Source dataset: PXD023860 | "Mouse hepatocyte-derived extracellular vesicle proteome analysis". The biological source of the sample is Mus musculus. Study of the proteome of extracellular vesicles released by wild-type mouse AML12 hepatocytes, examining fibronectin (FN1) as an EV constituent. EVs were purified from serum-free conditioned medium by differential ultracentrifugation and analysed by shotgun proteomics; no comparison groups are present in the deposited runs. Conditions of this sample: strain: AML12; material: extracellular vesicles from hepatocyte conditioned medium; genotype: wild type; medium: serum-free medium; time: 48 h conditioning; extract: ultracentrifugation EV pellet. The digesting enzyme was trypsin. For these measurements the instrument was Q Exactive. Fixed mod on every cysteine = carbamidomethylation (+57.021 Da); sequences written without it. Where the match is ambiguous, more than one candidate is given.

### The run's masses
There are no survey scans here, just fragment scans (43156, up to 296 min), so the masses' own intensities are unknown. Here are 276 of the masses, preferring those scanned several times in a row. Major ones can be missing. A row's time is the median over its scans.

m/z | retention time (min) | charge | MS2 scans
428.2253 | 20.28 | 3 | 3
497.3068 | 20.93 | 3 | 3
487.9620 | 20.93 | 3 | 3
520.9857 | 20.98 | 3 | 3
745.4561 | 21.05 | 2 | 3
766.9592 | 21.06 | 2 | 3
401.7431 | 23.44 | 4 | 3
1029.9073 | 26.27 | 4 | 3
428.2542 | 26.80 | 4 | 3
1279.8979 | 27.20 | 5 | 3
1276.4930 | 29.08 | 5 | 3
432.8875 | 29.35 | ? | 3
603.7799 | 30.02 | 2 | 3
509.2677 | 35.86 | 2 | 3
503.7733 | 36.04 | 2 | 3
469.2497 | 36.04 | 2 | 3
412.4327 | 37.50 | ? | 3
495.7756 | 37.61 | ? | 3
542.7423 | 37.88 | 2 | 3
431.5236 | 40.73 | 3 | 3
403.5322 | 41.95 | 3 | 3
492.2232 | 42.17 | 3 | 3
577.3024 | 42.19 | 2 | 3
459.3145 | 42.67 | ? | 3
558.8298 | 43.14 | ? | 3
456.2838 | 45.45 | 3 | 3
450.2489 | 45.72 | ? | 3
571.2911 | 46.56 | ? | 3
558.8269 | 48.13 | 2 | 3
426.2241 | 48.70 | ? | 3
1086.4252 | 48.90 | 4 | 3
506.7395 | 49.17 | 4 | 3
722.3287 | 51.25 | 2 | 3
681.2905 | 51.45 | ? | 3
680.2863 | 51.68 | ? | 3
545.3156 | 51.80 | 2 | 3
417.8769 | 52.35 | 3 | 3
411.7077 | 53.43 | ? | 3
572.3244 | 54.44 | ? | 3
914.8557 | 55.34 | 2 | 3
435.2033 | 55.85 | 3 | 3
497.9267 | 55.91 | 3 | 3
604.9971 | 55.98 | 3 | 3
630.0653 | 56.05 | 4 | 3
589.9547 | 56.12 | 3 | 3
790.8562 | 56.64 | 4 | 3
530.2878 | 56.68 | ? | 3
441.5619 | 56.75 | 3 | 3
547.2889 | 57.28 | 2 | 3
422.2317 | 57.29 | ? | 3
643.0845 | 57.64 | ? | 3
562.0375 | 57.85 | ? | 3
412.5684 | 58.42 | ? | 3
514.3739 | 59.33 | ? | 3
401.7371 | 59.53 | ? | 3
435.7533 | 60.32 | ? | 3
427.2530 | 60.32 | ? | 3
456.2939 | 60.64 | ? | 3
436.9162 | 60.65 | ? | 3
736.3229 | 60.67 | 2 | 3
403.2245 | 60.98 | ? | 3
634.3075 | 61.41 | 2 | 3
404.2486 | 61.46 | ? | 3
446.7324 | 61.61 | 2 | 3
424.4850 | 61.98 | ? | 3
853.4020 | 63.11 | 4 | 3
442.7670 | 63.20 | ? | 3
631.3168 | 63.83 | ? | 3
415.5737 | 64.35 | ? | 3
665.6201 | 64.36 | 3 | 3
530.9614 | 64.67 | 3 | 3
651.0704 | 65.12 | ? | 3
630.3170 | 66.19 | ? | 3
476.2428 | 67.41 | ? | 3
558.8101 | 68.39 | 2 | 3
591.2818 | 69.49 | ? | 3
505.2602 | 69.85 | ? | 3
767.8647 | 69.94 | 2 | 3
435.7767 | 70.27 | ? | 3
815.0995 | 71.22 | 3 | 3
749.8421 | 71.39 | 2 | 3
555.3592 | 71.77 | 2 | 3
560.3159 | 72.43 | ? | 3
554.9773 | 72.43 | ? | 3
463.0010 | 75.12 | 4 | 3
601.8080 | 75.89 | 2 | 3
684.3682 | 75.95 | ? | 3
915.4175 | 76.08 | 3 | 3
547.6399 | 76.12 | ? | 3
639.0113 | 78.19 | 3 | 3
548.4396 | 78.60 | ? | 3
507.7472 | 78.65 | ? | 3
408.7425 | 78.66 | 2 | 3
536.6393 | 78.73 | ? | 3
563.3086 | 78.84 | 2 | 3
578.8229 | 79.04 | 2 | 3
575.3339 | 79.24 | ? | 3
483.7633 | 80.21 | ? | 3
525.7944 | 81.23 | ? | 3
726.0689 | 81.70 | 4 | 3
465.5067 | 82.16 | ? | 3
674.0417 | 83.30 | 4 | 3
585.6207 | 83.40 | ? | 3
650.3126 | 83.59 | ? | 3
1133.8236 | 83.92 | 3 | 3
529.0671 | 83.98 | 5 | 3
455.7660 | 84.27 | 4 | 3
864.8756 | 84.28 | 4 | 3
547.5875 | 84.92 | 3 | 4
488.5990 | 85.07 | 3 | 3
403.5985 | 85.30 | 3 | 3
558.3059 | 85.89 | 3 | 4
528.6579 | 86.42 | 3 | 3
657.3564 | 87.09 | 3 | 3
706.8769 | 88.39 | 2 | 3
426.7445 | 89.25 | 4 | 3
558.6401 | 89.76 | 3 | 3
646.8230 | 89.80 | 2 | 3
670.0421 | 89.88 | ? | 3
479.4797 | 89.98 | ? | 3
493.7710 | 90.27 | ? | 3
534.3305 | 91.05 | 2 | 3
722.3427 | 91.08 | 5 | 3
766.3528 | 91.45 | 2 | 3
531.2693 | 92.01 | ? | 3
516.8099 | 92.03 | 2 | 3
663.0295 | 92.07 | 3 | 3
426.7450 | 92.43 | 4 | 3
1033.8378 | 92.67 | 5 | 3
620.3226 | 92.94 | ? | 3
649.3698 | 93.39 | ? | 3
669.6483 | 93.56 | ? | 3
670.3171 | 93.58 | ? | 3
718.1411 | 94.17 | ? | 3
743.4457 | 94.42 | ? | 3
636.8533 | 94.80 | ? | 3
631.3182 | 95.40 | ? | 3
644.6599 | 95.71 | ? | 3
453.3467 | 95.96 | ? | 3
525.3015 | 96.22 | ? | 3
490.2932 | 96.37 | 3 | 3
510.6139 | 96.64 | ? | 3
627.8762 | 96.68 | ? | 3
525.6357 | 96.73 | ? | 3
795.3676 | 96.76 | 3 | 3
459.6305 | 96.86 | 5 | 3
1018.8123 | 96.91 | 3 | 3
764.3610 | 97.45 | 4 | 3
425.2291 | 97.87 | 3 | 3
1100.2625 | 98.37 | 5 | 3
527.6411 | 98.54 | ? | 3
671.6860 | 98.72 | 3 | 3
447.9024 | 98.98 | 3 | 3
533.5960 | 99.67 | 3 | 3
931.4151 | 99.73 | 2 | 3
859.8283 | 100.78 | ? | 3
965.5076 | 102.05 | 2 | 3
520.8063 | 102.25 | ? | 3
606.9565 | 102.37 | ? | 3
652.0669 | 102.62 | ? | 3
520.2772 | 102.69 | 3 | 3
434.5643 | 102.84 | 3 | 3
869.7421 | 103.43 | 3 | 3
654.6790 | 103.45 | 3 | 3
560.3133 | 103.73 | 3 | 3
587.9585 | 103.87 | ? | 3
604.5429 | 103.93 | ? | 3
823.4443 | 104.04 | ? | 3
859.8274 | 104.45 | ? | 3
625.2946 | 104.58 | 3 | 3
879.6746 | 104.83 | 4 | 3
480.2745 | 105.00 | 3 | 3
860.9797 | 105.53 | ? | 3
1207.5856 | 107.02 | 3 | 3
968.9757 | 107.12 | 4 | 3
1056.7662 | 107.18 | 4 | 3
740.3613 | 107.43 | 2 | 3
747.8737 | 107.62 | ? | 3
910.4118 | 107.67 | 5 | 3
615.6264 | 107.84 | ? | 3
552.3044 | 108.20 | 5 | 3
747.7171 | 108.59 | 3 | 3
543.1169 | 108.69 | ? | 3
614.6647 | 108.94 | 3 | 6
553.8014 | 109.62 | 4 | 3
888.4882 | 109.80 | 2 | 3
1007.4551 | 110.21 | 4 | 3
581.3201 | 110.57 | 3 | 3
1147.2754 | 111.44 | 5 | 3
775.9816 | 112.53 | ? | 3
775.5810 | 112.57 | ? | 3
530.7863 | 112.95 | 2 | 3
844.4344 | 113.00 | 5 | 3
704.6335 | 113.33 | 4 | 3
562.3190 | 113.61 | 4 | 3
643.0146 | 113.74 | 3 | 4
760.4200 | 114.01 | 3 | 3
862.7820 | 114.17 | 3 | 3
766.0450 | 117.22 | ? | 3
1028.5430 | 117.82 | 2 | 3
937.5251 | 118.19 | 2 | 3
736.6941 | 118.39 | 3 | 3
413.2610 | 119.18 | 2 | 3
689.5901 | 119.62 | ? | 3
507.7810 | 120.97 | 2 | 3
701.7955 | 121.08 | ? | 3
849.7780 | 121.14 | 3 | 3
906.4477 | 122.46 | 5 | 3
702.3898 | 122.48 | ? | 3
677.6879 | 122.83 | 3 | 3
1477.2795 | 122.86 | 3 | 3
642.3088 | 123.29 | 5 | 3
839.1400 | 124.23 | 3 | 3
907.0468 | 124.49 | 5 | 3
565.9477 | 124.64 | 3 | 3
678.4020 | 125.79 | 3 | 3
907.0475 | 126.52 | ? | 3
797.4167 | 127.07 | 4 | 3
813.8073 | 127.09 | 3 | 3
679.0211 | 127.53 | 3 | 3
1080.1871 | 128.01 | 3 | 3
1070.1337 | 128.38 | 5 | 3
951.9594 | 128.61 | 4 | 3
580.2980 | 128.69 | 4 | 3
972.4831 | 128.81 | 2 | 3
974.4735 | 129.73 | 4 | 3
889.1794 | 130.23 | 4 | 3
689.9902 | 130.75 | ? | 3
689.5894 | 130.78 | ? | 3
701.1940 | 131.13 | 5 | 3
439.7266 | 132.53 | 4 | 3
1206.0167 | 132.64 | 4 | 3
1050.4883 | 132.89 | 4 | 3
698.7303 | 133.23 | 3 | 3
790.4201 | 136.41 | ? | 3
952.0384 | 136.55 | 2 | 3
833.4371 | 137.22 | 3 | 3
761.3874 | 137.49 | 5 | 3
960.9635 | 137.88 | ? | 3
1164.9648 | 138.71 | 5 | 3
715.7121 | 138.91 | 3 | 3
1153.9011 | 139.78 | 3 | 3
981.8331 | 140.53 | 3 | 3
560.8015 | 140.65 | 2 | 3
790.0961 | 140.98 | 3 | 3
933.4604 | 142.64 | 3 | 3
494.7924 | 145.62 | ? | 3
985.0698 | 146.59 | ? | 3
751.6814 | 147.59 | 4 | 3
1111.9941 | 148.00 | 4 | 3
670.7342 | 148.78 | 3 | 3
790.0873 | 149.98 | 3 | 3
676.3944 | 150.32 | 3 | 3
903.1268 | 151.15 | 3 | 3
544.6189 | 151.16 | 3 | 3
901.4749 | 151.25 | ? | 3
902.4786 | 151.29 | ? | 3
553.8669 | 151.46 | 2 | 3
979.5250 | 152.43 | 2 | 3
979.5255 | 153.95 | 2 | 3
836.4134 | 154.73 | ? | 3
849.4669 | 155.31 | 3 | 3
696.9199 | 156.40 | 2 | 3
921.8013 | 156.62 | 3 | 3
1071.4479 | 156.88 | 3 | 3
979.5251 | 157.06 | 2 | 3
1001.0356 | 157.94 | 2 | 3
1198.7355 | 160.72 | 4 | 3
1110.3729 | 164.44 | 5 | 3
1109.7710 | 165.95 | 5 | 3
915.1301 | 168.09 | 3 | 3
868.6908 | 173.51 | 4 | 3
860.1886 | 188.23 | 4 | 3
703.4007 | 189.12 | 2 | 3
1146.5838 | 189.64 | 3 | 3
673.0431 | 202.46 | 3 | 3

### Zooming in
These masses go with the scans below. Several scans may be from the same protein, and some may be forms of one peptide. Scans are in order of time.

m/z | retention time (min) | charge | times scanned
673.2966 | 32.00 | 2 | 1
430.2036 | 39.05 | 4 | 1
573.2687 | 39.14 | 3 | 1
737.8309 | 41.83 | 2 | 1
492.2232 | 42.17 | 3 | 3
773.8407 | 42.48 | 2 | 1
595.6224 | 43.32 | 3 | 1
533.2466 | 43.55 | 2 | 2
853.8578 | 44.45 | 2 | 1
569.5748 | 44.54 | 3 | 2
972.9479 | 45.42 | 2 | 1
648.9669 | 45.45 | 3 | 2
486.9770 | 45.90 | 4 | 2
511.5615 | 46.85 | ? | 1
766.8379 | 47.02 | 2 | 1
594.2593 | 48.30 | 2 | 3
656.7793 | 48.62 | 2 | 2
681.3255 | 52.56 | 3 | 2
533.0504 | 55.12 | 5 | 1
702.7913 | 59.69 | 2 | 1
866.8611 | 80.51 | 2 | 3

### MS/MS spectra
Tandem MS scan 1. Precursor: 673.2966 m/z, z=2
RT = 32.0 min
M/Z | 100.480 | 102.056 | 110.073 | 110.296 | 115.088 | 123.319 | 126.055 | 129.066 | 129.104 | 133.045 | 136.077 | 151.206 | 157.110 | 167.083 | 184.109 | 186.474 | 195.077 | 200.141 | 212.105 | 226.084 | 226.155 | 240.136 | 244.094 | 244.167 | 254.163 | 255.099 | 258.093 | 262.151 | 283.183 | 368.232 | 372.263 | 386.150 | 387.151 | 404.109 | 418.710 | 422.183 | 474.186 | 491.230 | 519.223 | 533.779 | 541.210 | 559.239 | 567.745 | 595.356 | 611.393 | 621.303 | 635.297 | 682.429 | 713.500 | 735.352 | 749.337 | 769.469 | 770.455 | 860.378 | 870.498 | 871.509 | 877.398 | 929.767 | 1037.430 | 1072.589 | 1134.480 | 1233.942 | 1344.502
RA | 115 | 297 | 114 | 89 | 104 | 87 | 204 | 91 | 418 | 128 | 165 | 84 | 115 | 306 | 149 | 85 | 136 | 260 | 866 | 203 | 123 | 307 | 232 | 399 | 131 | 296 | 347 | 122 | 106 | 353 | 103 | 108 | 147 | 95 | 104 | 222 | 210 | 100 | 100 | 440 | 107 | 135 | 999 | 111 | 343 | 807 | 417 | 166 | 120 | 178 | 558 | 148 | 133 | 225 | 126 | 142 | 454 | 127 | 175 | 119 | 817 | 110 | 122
Best hit: PNPCQNGGVCSR (0.99)
Source protein: Factor VII-activating protease (Habp2, Q8K0D2)
Interpreted peaks: {"y10++": 567.745, "b2": 212.105, "y10": 1134.480, "y7": 749.337, "y8": 877.398, "y6": 635.297, "y8-NH3": 860.378, "y3": 422.183, "y9": 1037.430, "a2": 184.109, "b2-NH3": 195.077, "y10-NH3++": 559.239, "immonium C(cam)": 133.045, "y2": 262.151, "y1-H2O": 157.110, "int PCQ": 386.150, "y9++": 519.223}

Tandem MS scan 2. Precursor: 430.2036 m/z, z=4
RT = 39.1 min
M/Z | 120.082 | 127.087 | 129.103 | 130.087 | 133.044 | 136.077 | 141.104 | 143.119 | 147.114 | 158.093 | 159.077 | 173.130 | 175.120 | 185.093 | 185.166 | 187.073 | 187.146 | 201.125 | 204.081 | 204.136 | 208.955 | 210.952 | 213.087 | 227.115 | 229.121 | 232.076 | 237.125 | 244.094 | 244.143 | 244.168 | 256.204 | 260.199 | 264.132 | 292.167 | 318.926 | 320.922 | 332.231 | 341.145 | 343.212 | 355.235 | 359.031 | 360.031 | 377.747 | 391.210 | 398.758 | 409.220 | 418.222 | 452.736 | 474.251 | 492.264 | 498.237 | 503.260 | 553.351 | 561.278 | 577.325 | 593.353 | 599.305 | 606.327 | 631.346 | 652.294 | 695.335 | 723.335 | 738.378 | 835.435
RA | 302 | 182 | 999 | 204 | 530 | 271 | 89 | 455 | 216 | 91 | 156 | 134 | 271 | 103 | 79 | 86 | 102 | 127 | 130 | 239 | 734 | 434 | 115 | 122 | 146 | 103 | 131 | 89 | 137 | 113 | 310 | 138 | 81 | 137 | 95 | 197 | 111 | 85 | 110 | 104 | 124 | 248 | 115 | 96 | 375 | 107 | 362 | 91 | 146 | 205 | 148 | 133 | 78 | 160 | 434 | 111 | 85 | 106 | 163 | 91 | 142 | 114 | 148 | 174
Best hit: SRFTCACPDQYKGK (0.99)
Source protein: Factor VII-activating protease (Habp2, Q8K0D2)
Interpreted peaks: {"y1-H2O": 129.103, "immonium C(cam)": 133.044, "y7++": 418.222, "immonium F": 120.082, "immonium Y": 136.077, "y2": 204.136, "y1": 147.114, "b4": 492.264, "y1-NH3": 130.087, "y7": 835.435, "y8++": 498.237, "y6": 738.378, "b4-H2O": 474.251, "a6": 695.335, "b2": 244.143, "b2-NH3": 227.115, "b6": 723.335, "y3": 332.231, "y7-H2O++": 409.220, "y5-NH3": 606.327, "b3": 391.210, "b5": 652.294, "int PDQ": 341.145}

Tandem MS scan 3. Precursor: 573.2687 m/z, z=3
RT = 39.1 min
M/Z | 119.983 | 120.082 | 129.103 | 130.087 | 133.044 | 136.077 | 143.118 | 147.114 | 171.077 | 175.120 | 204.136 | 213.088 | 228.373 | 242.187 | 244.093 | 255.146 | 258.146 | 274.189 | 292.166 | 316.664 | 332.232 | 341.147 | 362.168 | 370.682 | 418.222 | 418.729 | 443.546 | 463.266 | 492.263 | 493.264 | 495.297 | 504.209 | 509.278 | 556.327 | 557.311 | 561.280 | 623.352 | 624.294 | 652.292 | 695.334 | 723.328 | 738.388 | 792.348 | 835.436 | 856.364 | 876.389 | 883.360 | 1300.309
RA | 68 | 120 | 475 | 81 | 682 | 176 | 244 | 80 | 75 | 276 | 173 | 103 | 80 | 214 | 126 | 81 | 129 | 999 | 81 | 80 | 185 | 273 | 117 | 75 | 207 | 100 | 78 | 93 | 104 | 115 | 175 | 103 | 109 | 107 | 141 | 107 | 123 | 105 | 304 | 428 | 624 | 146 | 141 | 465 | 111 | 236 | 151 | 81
The same neutral mass as scan 2, in a different charge state and at about the same time. Shared peaks include scan 2's b5, b6, y1, y2, y3, y6, y7 and y7++.
Best hit: SRFTCACPDQYKGK (0.99)
Source protein: Factor VII-activating protease (Habp2, Q8K0D2)
Interpreted peaks: {"immonium C(cam)": 133.044, "b6": 723.328, "y1-H2O": 129.103, "y7": 835.436, "a6": 695.334, "b5": 652.292, "int PDQ": 341.147, "y7++": 418.222, "y3": 332.232, "immonium Y": 136.077, "y4": 495.297, "y2": 204.136, "b7": 883.360, "y6": 738.388, "y5": 623.352, "immonium F": 120.082, "b6++": 362.168, "a5": 624.294, "b4": 492.263, "int PDQY": 504.209, "y1-NH3": 130.087, "y1": 147.114}

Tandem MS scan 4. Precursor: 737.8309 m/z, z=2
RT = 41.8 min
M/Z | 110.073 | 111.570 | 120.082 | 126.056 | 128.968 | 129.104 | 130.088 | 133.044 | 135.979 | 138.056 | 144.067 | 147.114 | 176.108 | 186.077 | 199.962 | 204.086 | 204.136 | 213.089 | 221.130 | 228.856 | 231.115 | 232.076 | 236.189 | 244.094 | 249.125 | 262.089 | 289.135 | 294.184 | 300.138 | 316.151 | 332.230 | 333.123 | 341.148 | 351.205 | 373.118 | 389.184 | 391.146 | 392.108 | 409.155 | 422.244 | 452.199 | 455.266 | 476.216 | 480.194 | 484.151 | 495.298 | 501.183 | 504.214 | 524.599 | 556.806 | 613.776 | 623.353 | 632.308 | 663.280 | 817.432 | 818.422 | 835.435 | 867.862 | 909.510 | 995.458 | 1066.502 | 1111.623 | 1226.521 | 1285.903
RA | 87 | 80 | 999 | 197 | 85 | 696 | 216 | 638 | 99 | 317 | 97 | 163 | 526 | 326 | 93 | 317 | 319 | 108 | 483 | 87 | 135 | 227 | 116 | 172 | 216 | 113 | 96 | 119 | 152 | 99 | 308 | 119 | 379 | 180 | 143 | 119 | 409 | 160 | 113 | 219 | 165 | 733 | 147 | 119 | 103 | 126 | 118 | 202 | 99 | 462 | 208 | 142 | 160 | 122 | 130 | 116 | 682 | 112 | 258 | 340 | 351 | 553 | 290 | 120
Against scan 3, this peptide measures about 243.14 Da lighter. The peaks in common include that scan's y1, y2, y3, y4, y5 and y7. Moved by the same mass: scan 3's b4 to 249.125 (b2 here), b5 to 409.155 (b3 here), b6 to 480.194 (b4 here).
Best hit: FTCACPDQYKGK (0.99)
Source protein: Factor VII-activating protease (Habp2, Q8K0D2)
Interpreted peaks: {"immonium F": 120.082, "y1-H2O": 129.104, "y7": 835.435, "immonium C(cam)": 133.044, "a2": 221.130, "b3-H2O": 391.146, "int PDQ": 341.148, "y9": 1066.502, "y8": 995.458, "y2": 204.136, "y3": 332.230, "y10": 1226.521, "y1-NH3": 130.088, "b2": 249.125, "y10++": 613.776, "int PDQY": 504.214, "a4": 452.199, "y1": 147.114, "int CAC": 392.108, "int PDQYK": 632.308, "int CPD": 373.118, "y5": 623.353, "b2-H2O": 231.115, "y7-H2O": 817.432, "y4": 495.298, "int TCA": 333.123, "b4": 480.194, "y7-NH3": 818.422, "b3": 409.155}

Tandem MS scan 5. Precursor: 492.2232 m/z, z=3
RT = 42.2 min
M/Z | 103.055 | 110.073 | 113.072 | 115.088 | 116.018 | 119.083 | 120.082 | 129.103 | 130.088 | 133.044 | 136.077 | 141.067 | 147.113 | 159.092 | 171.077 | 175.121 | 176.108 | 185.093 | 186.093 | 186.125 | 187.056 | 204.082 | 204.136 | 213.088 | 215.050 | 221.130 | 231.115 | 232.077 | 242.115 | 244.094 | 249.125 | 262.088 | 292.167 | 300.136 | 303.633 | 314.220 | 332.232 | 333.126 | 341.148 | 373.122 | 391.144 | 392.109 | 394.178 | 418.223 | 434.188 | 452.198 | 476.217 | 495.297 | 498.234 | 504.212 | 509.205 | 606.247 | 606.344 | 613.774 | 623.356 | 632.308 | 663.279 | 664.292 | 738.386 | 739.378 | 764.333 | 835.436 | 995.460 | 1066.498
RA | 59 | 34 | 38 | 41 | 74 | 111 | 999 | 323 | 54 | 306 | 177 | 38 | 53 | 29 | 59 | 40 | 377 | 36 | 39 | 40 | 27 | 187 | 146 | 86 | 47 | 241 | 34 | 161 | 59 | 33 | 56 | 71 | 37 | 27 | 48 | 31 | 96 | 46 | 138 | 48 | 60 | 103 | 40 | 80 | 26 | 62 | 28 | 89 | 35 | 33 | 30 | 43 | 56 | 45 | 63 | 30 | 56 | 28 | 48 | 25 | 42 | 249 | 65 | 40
The same neutral mass as scan 4, in a different charge state and at about the same time. Recurring here: that scan's y2, y3, y4, y5, y7, y8, y9 and y10++.
Best hit: FTCACPDQYKGK (0.99)
Source protein: Factor VII-activating protease (Habp2, Q8K0D2)
Interpreted peaks: {"immonium F": 120.082, "y1-H2O": 129.103, "immonium C(cam)": 133.044, "y7": 835.436, "a2": 221.130, "int CA-CO": 204.082, "immonium Y": 136.077, "int CA": 232.077, "y2": 204.136, "int PDQ": 341.148, "int CAC": 392.109, "y3": 332.232, "y4": 495.297, "int PD": 213.088, "y7++": 418.223, "int TC": 262.088, "y8": 995.460, "y5": 623.356, "b3-H2O": 391.144, "b2": 249.125, "y1-NH3": 130.088, "y1": 147.113, "int CPD": 373.122, "y6": 738.386, "int TCA": 333.126, "y10++": 613.774, "y2-H2O": 186.125, "y9": 1066.498, "int YK": 292.167, "int PD-CO": 185.093, "y8++": 498.234, "b2-H2O": 231.115, "int PDQY": 504.212, "int DQ": 244.094, "y3-H2O": 314.220, "int PDQYK": 632.308, "y11++": 664.292}

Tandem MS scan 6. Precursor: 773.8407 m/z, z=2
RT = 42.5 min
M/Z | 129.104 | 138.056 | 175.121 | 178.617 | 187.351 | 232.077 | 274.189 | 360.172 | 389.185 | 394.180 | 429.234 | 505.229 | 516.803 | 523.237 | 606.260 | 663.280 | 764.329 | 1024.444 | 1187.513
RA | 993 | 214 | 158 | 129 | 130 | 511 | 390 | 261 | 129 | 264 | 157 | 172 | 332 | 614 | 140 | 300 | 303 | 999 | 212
Best hit: ACKYPYTGPDCSK (0.99)
Source protein: Factor VII-activating protease (Habp2, Q8K0D2)
Interpreted peaks: {"y9": 1024.444, "y1-H2O": 129.104, "b4": 523.237, "b2": 232.077, "y7": 764.329, "y6": 663.280, "y3": 394.180, "b3": 360.172, "y10": 1187.513, "b4-H2O": 505.229, "y5": 606.260}

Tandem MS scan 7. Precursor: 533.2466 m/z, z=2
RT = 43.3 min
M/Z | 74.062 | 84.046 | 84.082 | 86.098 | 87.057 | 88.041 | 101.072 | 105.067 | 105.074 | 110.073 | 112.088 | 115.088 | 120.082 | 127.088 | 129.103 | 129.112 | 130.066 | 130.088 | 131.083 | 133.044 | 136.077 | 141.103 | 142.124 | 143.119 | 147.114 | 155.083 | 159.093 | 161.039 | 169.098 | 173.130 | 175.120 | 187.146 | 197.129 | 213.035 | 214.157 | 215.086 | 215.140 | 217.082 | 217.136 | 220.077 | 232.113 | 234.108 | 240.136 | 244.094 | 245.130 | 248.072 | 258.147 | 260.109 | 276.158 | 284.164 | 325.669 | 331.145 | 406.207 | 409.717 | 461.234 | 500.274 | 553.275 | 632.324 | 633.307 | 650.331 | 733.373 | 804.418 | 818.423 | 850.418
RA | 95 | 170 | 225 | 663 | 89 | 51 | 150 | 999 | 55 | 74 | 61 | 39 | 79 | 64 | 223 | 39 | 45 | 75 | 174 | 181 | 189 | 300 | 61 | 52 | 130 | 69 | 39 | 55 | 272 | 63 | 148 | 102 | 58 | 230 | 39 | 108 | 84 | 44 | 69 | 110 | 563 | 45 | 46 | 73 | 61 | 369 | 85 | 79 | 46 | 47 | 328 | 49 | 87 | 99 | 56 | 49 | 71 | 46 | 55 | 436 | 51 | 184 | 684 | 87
Best hit: SCPAPFSGSR (0.99)
Source protein: Factor VII-activating protease (Habp2, Q8K0D2)
Interpreted peaks: {"y8": 818.423, "y6": 650.331, "b2": 248.072, "y6++": 325.669, "immonium C(cam)": 133.044, "y1": 175.120, "a2": 220.077, "y8++": 409.717, "y4": 406.207, "immonium F": 120.082, "y5": 553.275, "immonium R-NH3": 112.088, "y2-NH3": 245.130, "y6-NH3": 633.307, "y6-H2O": 632.324}

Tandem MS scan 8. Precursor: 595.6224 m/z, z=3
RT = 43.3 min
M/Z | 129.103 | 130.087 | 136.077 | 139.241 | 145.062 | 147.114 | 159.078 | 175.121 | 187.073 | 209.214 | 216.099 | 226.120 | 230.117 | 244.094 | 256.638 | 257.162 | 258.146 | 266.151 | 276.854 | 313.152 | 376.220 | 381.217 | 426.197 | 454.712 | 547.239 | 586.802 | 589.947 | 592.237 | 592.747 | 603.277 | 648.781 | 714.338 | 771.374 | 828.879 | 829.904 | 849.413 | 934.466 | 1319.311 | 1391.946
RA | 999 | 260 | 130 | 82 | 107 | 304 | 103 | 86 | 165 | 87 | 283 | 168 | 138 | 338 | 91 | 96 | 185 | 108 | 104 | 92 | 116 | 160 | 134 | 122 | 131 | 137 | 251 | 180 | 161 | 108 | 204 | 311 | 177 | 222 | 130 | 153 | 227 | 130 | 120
Best hit: KDNPCVHGDCLITQK (0.99)
Source protein: Factor VII-activating protease (Habp2, Q8K0D2)
Interpreted peaks: {"y1-H2O": 129.103, "b6": 714.338, "y1": 147.114, "y1-NH3": 130.087, "precursor-NH3+++": 589.947, "y8": 934.466, "y14++": 828.879, "b11++": 648.781, "y2-NH3": 258.146, "b10++": 592.237, "y13++": 771.374, "b2-H2O": 226.120, "int TQ": 230.117, "b7++": 426.197, "b8++": 454.712, "y3": 376.220, "y2-H2O": 257.162}

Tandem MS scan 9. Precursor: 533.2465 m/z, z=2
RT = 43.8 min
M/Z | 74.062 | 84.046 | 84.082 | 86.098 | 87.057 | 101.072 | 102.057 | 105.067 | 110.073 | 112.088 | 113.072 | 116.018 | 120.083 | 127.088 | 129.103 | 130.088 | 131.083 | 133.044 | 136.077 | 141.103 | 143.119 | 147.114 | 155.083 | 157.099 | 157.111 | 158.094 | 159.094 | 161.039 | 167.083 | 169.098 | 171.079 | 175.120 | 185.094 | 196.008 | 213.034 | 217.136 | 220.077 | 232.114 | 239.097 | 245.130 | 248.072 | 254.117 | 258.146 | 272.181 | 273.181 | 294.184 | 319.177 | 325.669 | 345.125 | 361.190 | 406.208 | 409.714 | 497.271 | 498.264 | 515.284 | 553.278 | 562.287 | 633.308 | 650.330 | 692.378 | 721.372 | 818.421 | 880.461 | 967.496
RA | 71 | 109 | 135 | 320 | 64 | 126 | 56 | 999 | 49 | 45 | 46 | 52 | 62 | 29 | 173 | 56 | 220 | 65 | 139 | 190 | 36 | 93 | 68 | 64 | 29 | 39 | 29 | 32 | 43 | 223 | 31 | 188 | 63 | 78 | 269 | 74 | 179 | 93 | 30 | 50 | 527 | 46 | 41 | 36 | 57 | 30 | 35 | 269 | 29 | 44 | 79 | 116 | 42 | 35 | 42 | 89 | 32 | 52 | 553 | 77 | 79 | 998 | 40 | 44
The same precursor as scan 7. Recurring here: that scan's b2, y1, y4, y5, y6, y6++, y8 and y8++.
Best hit: SCPAPFSGSR (0.99)
Source protein: Factor VII-activating protease (Habp2, Q8K0D2)
Interpreted peaks: {"y8": 818.421, "y6": 650.330, "b2": 248.072, "y6++": 325.669, "int PA": 169.098, "int PA-CO": 141.103, "y1": 175.120, "a2": 220.077, "y8++": 409.714, "y5": 553.278, "y4": 406.208, "y7": 721.372, "int PF-CO": 217.136, "immonium C(cam)": 133.044, "immonium F": 120.083, "y6-NH3": 633.308, "int PF": 245.130, "immonium R-NH3": 112.088, "y7++": 361.190, "y1-NH3": 158.094, "y3": 319.177, "b3": 345.125, "y1-H2O": 157.111}

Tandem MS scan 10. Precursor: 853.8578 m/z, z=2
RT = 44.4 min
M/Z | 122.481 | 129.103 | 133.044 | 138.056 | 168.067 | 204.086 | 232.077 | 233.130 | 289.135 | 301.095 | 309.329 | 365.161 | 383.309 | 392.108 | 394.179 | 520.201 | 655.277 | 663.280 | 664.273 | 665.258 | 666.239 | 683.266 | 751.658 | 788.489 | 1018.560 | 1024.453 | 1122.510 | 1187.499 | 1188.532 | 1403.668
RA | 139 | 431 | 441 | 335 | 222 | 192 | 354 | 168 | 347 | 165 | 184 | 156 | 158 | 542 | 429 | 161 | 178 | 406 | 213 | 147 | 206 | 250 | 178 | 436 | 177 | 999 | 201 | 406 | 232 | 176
Against scan 6, the neutral mass is about 160.03 Da heavier. Shared peaks include scan 6's y3, y6, y9 and y10. Moved by the same mass: that scan's b2 to 392.108 (b3 here), b3 to 520.201 (b4 here), b4 to 683.266 (b5 here).
Best hit: CACKYPYTGPDCSK (0.90)
Source protein: Factor VII-activating protease (Habp2, Q8K0D2)
Interpreted peaks: {"y9": 1024.453, "b3": 392.108, "a1": 133.044, "y1-H2O": 129.103, "y3": 394.179, "y10": 1187.499, "y6": 663.280, "b2": 232.077, "int CK": 289.135, "b5": 683.266, "b5-NH3": 666.239, "a5": 655.277, "b4": 520.201, "b5-H2O": 665.258}

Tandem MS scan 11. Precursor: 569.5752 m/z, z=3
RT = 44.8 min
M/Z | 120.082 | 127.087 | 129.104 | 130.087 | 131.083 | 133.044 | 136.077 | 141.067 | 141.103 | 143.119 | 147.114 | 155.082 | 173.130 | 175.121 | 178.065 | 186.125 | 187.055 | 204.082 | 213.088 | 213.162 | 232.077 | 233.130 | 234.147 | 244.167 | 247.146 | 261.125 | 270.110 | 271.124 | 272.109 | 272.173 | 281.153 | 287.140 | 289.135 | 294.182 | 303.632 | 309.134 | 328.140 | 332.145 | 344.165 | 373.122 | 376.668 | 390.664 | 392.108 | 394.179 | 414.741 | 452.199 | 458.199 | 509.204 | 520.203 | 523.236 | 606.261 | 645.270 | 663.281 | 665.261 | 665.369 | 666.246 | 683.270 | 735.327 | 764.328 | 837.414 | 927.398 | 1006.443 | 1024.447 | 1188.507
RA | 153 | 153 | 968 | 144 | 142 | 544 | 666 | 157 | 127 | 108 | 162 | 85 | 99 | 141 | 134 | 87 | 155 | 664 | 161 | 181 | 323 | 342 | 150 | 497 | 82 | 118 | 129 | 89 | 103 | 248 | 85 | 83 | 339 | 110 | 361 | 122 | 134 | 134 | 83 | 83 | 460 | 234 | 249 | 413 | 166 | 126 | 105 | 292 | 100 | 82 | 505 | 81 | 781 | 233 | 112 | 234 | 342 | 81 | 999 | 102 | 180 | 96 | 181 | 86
The same neutral mass as scan 10, at another charge and at about the same time. The peaks in common include that scan's b2, b3, b4, b5, y3, y6 and y9.
Best hit: CACKYPYTGPDCSK (0.99)
Source protein: Factor VII-activating protease (Habp2, Q8K0D2)
Interpreted peaks: {"y7": 764.328, "y1-H2O": 129.104, "y6": 663.281, "immonium Y": 136.077, "a2": 204.082, "a1": 133.044, "y5": 606.261, "y3": 394.179, "y5++": 303.632, "int YP-CO": 233.130, "b5": 683.270, "int CK": 289.135, "b2": 232.077, "y4": 509.204, "b3": 392.108, "b6++": 390.664, "b5-NH3": 666.246, "b5-H2O": 665.261, "y9": 1024.447, "y8": 927.398, "y1": 147.114, "int PD": 213.088, "int GP-CO": 127.087, "y2": 234.147, "y1-NH3": 130.087, "y6++": 332.145, "int GPD": 270.110, "int CKY": 452.199, "int YP": 261.125, "b4": 520.203, "y9-H2O": 1006.443, "int GP": 155.082, "int PDC": 373.122, "int ACKY": 523.236, "y6-H2O": 645.270}

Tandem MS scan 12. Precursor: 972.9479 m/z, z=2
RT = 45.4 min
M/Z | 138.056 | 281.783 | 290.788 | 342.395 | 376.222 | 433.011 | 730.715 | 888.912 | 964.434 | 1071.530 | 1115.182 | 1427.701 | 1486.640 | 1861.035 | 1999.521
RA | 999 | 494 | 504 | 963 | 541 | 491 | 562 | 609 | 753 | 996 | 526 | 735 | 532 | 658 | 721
Best hit: CKDNPCVHGDCLITQK (0.60)
Source protein: Factor VII-activating protease (Habp2, Q8K0D2), if the peptide is right
Interpreted peaks: {"y9": 1071.530, "precursor-NH3++": 964.434, "y12": 1427.701, "y3": 376.222}

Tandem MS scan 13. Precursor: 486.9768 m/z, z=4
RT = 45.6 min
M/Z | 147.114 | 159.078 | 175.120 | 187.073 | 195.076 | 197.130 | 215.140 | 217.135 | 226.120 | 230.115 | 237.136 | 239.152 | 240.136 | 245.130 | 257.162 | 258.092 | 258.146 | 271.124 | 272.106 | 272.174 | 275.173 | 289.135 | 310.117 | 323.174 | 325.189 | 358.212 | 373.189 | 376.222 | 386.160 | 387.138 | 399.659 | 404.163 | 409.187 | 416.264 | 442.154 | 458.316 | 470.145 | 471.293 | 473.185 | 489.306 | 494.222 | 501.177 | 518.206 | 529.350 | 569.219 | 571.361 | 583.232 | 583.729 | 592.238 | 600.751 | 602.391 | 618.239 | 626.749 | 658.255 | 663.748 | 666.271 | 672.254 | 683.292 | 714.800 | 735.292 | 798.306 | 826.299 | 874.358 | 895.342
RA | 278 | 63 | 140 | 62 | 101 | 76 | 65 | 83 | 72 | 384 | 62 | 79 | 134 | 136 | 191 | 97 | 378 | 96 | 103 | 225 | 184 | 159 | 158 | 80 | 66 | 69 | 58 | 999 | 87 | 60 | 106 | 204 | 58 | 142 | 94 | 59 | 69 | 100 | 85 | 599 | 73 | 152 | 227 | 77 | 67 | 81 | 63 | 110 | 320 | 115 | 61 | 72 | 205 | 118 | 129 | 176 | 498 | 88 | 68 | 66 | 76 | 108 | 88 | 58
Against scan 8, this peptide measures about 160.03 Da heavier. Recurring here: scan 8's y1 and y3. Moved by the same mass, divided by the ion's charge: that scan's b6 to 874.358 (b7 here), b10++ to 672.254 (b11++ here).
Best hit: CKDNPCVHGDCLITQK (0.99)
Source protein: Factor VII-activating protease (Habp2, Q8K0D2)
Interpreted peaks: {"y3": 376.222, "y4": 489.306, "b11++": 672.254, "int TQ": 230.115, "y2-NH3": 258.146, "b10++": 592.238, "y1": 147.114, "b4": 518.206, "b3": 404.163, "y2-H2O": 257.162, "y2": 275.173, "int PCVHGD": 666.271, "b2": 289.135, "int HGD": 310.117, "b4-NH3": 501.177, "b10-NH3++": 583.729, "b2-NH3": 272.106, "y4-H2O": 471.293, "int PC": 258.092, "b2-H2O": 271.124, "b7": 874.358, "int IT-H2O": 197.130, "int PCVH": 494.222, "y3-H2O": 358.212, "int HGDC": 470.145, "int IT": 215.140, "b10-H2O++": 583.232, "int VH": 237.136, "y5": 602.391, "b3-NH3": 387.138, "int VHGD": 409.187}

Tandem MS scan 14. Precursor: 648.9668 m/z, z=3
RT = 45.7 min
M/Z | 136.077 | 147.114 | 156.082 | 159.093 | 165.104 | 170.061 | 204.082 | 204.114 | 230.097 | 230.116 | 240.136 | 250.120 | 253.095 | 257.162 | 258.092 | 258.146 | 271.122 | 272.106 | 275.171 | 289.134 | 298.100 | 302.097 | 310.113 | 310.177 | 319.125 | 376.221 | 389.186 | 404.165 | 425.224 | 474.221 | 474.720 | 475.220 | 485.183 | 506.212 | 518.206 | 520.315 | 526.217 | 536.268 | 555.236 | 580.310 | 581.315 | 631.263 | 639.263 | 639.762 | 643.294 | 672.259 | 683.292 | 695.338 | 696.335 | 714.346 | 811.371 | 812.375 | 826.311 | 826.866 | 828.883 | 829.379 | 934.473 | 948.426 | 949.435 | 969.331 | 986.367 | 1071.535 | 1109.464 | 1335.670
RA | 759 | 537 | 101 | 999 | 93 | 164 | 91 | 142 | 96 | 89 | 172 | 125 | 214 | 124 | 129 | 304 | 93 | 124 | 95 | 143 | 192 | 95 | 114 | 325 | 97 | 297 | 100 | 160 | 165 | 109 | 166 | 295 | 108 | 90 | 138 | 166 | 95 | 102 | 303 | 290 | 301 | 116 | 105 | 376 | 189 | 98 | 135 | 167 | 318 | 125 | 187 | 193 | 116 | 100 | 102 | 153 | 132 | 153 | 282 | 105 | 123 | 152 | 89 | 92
The same neutral mass as scan 13, in a different charge state and at about the same time. Recurring here: that scan's b2, b3, b4, b11++, y1, y2 and y3.
Best hit: CKDNPCVHGDCLITQK (0.99)
Source protein: Factor VII-activating protease (Habp2, Q8K0D2)
Interpreted peaks: {"y1": 147.114, "y2-NH3": 258.146, "y3": 376.221, "precursor-NH3+++": 643.294, "b3": 404.165, "y14++ iso1": 829.379, "y9": 1071.535, "b2": 289.134, "b4": 518.206, "y8": 934.473, "y12++": 714.346, "y2-H2O": 257.162, "b2-NH3": 272.106, "y9++": 536.268, "y14++": 828.883, "b14-H2O++": 826.866, "b11++": 672.259, "y2": 275.171, "b9-NH3++": 526.217, "b2-H2O": 271.122, "b8++": 506.212}

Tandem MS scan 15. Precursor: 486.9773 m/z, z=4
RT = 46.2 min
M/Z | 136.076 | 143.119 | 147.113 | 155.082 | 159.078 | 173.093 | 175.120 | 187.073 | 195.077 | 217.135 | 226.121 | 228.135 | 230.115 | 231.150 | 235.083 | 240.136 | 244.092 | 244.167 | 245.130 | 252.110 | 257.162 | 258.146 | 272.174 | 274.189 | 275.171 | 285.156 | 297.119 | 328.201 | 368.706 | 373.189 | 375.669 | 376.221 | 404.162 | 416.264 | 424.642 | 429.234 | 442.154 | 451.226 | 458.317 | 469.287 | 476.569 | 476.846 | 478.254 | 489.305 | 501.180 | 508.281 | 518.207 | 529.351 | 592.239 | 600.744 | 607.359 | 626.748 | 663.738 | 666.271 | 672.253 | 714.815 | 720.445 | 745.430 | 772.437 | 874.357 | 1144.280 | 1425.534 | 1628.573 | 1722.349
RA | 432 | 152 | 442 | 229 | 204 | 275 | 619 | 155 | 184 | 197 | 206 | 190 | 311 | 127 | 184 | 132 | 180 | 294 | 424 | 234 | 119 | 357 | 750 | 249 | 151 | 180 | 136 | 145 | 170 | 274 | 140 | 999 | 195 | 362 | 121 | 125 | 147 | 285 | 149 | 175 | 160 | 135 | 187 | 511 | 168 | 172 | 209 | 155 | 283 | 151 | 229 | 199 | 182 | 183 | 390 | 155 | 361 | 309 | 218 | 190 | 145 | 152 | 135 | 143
Same neutral mass as scan 14, in a different charge state and at about the same time. The peaks in common include that scan's b3, b4, b11++, y1, y2 and y3.
Best hit: CKDNPCVHGDCLITQK (0.99)
Source protein: Factor VII-activating protease (Habp2, Q8K0D2)
Interpreted peaks: {"y3": 376.221, "y4": 489.305, "y1": 147.113, "b11++": 672.253, "y2-NH3": 258.146, "b10++": 592.239, "b4": 518.207, "b3": 404.162, "b7": 874.357, "int PCVHGD": 666.271, "b11-NH3++": 663.738, "b4-NH3": 501.180, "y12+++": 476.569, "y2": 275.171, "y2-H2O": 257.162}

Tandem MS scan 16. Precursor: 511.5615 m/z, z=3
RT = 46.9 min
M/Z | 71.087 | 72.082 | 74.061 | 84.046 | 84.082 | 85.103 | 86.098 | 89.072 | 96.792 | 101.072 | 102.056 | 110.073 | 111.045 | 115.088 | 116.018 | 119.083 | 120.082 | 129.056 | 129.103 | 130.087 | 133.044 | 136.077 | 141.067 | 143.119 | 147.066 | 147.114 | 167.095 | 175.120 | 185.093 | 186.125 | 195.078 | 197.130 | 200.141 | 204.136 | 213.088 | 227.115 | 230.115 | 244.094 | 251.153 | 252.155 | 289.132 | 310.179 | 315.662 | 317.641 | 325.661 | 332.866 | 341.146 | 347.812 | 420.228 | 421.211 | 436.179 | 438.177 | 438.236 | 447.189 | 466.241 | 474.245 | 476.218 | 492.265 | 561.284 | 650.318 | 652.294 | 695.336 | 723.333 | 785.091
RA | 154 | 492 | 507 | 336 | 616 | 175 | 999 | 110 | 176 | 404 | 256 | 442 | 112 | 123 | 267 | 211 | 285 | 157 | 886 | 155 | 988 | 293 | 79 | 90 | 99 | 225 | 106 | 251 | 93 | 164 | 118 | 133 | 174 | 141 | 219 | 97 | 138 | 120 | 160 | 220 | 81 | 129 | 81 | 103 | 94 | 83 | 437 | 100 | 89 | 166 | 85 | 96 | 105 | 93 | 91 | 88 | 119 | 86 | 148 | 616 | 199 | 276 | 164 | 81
Relative to scan 3, this peptide measures about 185.12 Da lighter. The peaks in common include that scan's b4, b5, b6 and y1. Shifted by that mass, divided by the ion's charge: scan 3's y4 to 310.179 (y2 here), y5 to 438.236 (y3 here), y7 to 650.318 (y5 here), y7++ to 325.661 (y5++ here).
Best hit: SRFTCACPDQYK (0.99)
Source protein: Factor VII-activating protease (Habp2, Q8K0D2)
Interpreted peaks: {"immonium C(cam)": 133.044, "y1-H2O": 129.103, "immonium K-NH3": 84.082, "y5": 650.318, "y1++": 74.061, "int PDQ": 341.146, "immonium Q": 101.072, "immonium Q-NH3": 84.046, "immonium Y": 136.077, "immonium F": 120.082, "a6": 695.336, "y1": 147.114, "b5": 652.294, "y3-NH3": 421.211, "b6": 723.333, "y1-NH3": 130.087, "y2": 310.179, "y3": 438.236, "b5-H2O++": 317.641, "b2-NH3": 227.115, "y5++": 325.661, "y3-H2O": 420.228, "b4-H2O": 474.245, "b4": 492.265}

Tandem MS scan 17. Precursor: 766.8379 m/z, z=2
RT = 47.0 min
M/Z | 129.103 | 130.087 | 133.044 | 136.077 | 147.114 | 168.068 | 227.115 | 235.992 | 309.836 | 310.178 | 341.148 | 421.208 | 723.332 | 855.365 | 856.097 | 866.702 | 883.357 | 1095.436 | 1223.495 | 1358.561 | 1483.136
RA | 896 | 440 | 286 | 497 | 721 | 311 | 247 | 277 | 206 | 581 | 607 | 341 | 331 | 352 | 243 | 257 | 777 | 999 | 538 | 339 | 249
The same neutral mass as scan 16, in a different charge state and at about the same time. Shared peaks include scan 16's b6, y1 and y2.
Best hit: SRFTCACPDQYK (0.90)
Source protein: Factor VII-activating protease (Habp2, Q8K0D2)
Interpreted peaks: {"b9": 1095.436, "y1-H2O": 129.103, "b7": 883.357, "y1": 147.114, "int PDQ": 341.148, "y2": 310.178, "b10": 1223.495, "immonium Y": 136.077, "y1-NH3": 130.087, "a7": 855.365, "y3-NH3": 421.208, "b6": 723.332, "immonium C(cam)": 133.044, "b2-NH3": 227.115}

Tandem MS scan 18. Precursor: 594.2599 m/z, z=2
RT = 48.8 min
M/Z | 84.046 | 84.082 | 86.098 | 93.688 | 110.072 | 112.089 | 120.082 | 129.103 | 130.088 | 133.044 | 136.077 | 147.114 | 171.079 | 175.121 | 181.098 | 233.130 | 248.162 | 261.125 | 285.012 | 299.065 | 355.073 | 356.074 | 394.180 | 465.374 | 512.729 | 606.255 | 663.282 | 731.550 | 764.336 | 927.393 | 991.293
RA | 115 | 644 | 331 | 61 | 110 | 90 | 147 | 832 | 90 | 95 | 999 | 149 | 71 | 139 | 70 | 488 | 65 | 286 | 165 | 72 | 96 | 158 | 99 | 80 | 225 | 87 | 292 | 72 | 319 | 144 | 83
Against scan 6, the neutral mass is about 359.16 Da lighter. Recurring here: scan 6's y3, y5, y6 and y7.
Best hit: YPYTGPDCSK (0.99)
Source protein: Factor VII-activating protease (Habp2, Q8K0D2)
Interpreted peaks: {"immonium Y": 136.077, "y1-H2O": 129.103, "immonium K-NH3": 84.082, "a2": 233.130, "y7": 764.336, "y6": 663.282, "b2": 261.125, "y9++": 512.729, "y1": 147.114, "y8": 927.393, "y3": 394.180, "immonium C(cam)": 133.044, "y1-NH3": 130.088, "y5": 606.255}

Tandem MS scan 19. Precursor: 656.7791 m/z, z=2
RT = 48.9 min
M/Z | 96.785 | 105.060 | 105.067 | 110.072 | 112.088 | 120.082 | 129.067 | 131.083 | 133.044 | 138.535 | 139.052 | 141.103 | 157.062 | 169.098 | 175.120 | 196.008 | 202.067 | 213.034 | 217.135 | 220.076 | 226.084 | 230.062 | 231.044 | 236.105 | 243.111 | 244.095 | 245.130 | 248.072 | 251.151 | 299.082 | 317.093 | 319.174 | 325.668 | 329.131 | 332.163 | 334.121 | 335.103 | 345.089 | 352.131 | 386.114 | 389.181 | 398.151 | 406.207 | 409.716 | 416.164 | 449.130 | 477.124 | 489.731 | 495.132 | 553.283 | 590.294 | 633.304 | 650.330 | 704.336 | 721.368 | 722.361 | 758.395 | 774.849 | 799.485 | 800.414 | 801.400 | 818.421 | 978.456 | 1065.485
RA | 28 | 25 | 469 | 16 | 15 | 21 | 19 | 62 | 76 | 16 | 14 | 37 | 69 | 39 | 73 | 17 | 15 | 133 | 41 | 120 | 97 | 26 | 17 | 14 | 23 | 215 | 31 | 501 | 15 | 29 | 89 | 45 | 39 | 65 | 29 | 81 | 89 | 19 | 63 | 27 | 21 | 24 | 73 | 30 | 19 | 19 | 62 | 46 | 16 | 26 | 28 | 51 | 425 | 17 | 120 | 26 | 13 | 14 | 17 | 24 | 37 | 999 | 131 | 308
Relative to scan 7, this peptide measures about 247.07 Da heavier. The peaks in common include scan 7's b2, y1, y4, y6, y6++, y8 and y8++.
Best hit: SCSCPAPFSGSR (0.99)
Source protein: Factor VII-activating protease (Habp2, Q8K0D2)
Interpreted peaks: {"y8": 818.421, "b2": 248.072, "y6": 650.330, "y10": 1065.485, "y9": 978.456, "a2": 220.076, "y7": 721.368, "b3-H2O": 317.093, "b3": 335.103, "immonium C(cam)": 133.044, "y1": 175.120, "y4": 406.207, "int CPA": 329.131, "b4-H2O": 477.124, "y6-NH3": 633.304, "y9++": 489.731, "y3": 319.174, "int PF-CO": 217.135, "int PA": 169.098, "y6++": 325.668, "int PA-CO": 141.103, "y8-NH3": 801.400, "int PF": 245.130, "y8++": 409.716, "int PFS": 332.163, "b2-H2O": 230.062, "y8-H2O": 800.414, "y4-NH3": 389.181, "immonium F": 120.082, "int SCPA": 416.164, "y7-NH3": 704.336, "b4": 495.132, "immonium R-NH3": 112.088}

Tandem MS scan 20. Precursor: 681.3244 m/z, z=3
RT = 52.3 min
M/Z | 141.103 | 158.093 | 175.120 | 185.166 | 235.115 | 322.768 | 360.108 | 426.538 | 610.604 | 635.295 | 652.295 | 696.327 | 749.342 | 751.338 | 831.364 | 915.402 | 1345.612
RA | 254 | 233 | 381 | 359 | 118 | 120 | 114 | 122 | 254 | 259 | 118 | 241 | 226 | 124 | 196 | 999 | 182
Best hit: VLPACRPNPCQNGGVCSR (0.90)
Source protein: Factor VII-activating protease (Habp2, Q8K0D2)
Interpreted peaks: {"y16++": 915.402, "y1": 175.120, "a2": 185.166, "y6": 635.295, "y16+++": 610.604, "int PACRPN": 696.327, "y1-NH3": 158.093, "y7": 749.342, "y14++": 831.364, "y13++": 751.338}

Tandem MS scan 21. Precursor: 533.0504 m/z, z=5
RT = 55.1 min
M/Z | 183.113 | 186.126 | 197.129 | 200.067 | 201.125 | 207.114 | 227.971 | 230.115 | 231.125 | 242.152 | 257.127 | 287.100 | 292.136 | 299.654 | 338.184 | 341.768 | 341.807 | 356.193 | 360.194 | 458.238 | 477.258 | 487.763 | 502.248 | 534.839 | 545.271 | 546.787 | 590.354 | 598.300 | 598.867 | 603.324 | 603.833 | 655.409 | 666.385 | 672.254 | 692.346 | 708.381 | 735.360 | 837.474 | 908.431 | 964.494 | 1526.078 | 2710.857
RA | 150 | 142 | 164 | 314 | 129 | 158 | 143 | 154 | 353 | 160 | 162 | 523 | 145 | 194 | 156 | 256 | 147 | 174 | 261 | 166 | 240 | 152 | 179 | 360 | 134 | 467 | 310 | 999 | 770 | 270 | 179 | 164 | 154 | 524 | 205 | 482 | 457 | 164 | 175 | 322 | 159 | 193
Best hit: CKDNPCVHGDCLITQKHPYYR (0.90)
Source protein: Factor VII-activating protease (Habp2, Q8K0D2)
Interpreted peaks: {"y4": 598.300, "b11++": 672.254, "y8++": 546.787, "y5": 735.360, "y9++": 603.324, "y4++": 299.654, "y2": 338.184}

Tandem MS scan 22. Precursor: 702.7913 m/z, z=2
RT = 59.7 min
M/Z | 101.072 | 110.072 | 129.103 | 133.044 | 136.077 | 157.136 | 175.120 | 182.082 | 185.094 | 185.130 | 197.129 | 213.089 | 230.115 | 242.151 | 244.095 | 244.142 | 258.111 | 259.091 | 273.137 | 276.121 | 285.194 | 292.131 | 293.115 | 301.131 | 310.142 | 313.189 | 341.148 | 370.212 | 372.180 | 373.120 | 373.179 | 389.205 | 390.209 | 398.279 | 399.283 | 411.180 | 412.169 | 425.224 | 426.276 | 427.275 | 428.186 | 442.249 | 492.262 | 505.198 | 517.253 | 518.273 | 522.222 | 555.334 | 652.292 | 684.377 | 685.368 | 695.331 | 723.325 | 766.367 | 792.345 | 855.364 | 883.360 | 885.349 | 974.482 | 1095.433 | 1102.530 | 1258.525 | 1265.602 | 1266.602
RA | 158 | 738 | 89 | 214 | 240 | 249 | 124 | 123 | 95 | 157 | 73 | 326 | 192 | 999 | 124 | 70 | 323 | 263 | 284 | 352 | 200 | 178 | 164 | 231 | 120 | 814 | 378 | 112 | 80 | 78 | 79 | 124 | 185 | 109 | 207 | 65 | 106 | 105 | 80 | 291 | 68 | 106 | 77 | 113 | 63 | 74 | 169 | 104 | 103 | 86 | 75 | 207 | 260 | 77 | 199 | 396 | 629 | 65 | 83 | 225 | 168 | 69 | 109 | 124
Compared with scan 17, this peptide measures about 128.09 Da lighter. The peaks in common include that scan's b6, b7 and b9. Shifted by that mass: scan 17's y2 to 182.082 (y1 here).
Best hit: SRFTCACPDQY (0.99)
Source protein: Factor VII-activating protease (Habp2, Q8K0D2)
Interpreted peaks: {"b7": 883.360, "a7": 855.364, "b6": 723.325, "immonium Y": 136.077, "b9": 1095.433, "immonium C(cam)": 133.044, "a6": 695.331, "y2-H2O": 292.131, "y4": 522.222, "y2-NH3": 293.115, "immonium Q": 101.072, "y1": 182.082, "y2": 310.142, "y4-NH3": 505.198, "b5": 652.292, "b4": 492.262, "b2": 244.142}

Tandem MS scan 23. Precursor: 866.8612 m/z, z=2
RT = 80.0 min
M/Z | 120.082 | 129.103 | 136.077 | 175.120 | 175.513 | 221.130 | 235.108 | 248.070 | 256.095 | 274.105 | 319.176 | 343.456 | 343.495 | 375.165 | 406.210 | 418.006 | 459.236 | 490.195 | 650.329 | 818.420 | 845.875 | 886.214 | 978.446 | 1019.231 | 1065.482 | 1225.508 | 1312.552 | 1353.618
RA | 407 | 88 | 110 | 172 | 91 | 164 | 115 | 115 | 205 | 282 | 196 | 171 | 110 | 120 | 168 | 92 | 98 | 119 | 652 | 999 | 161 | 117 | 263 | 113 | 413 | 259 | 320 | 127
Compared with scan 19, this peptide measures about 420.16 Da heavier. The peaks in common include that scan's y1, y3, y4, y6, y8, y9 and y10.
Best hit: GDTFSCSCPAPFSGSR (0.99)
Source protein: Factor VII-activating protease (Habp2, Q8K0D2)
Interpreted peaks: {"y8": 818.420, "y6": 650.329, "y10": 1065.482, "immonium F": 120.082, "y12": 1312.552, "b3": 274.105, "y9": 978.446, "y11": 1225.508, "b3-H2O": 256.095, "y3": 319.176, "y1": 175.120, "y4": 406.210, "b5-H2O": 490.195, "int SC": 248.070, "int FS": 235.108}

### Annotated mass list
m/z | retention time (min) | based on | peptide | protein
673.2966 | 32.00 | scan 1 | PNPCQNGGVCSR | Habp2
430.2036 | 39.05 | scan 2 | SRFTCACPDQYKGK | Habp2
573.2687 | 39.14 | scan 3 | SRFTCACPDQYKGK | Habp2
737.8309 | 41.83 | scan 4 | FTCACPDQYKGK | Habp2
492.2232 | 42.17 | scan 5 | FTCACPDQYKGK | Habp2
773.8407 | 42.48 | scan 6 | ACKYPYTGPDCSK | Habp2
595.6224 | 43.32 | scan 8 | KDNPCVHGDCLITQK | Habp2
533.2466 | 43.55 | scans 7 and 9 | SCPAPFSGSR | Habp2
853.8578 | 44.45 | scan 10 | CACKYPYTGPDCSK | Habp2
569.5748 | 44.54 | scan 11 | CACKYPYTGPDCSK | Habp2
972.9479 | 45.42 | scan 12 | CKDNPCVHGDCLITQK (uncertain) | Habp2, if the peptide is right
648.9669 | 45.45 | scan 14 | CKDNPCVHGDCLITQK | Habp2
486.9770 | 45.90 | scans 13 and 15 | CKDNPCVHGDCLITQK | Habp2
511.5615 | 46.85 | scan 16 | SRFTCACPDQYK | Habp2
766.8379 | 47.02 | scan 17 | SRFTCACPDQYK | Habp2
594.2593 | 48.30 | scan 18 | YPYTGPDCSK | Habp2
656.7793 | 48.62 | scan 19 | SCSCPAPFSGSR | Habp2
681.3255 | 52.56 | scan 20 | VLPACRPNPCQNGGVCSR | Habp2
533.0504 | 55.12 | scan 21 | CKDNPCVHGDCLITQKHPYYR | Habp2
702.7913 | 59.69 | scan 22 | SRFTCACPDQY | Habp2
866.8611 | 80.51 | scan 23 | GDTFSCSCPAPFSGSR | Habp2

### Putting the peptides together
- Scans 1, 2, 3, 4, 5, 6, 7, 8, 9, 10, 11, 13, 14, 15, 16, 17, 18, 19, 20, 21, 22 and 23: 15 peptides of Factor VII-activating protease (Habp2, Q8K0D2). These scans cover residues 90-105, 113-165 and 170-183 of its 558 residues. Scan 12 may belong here too.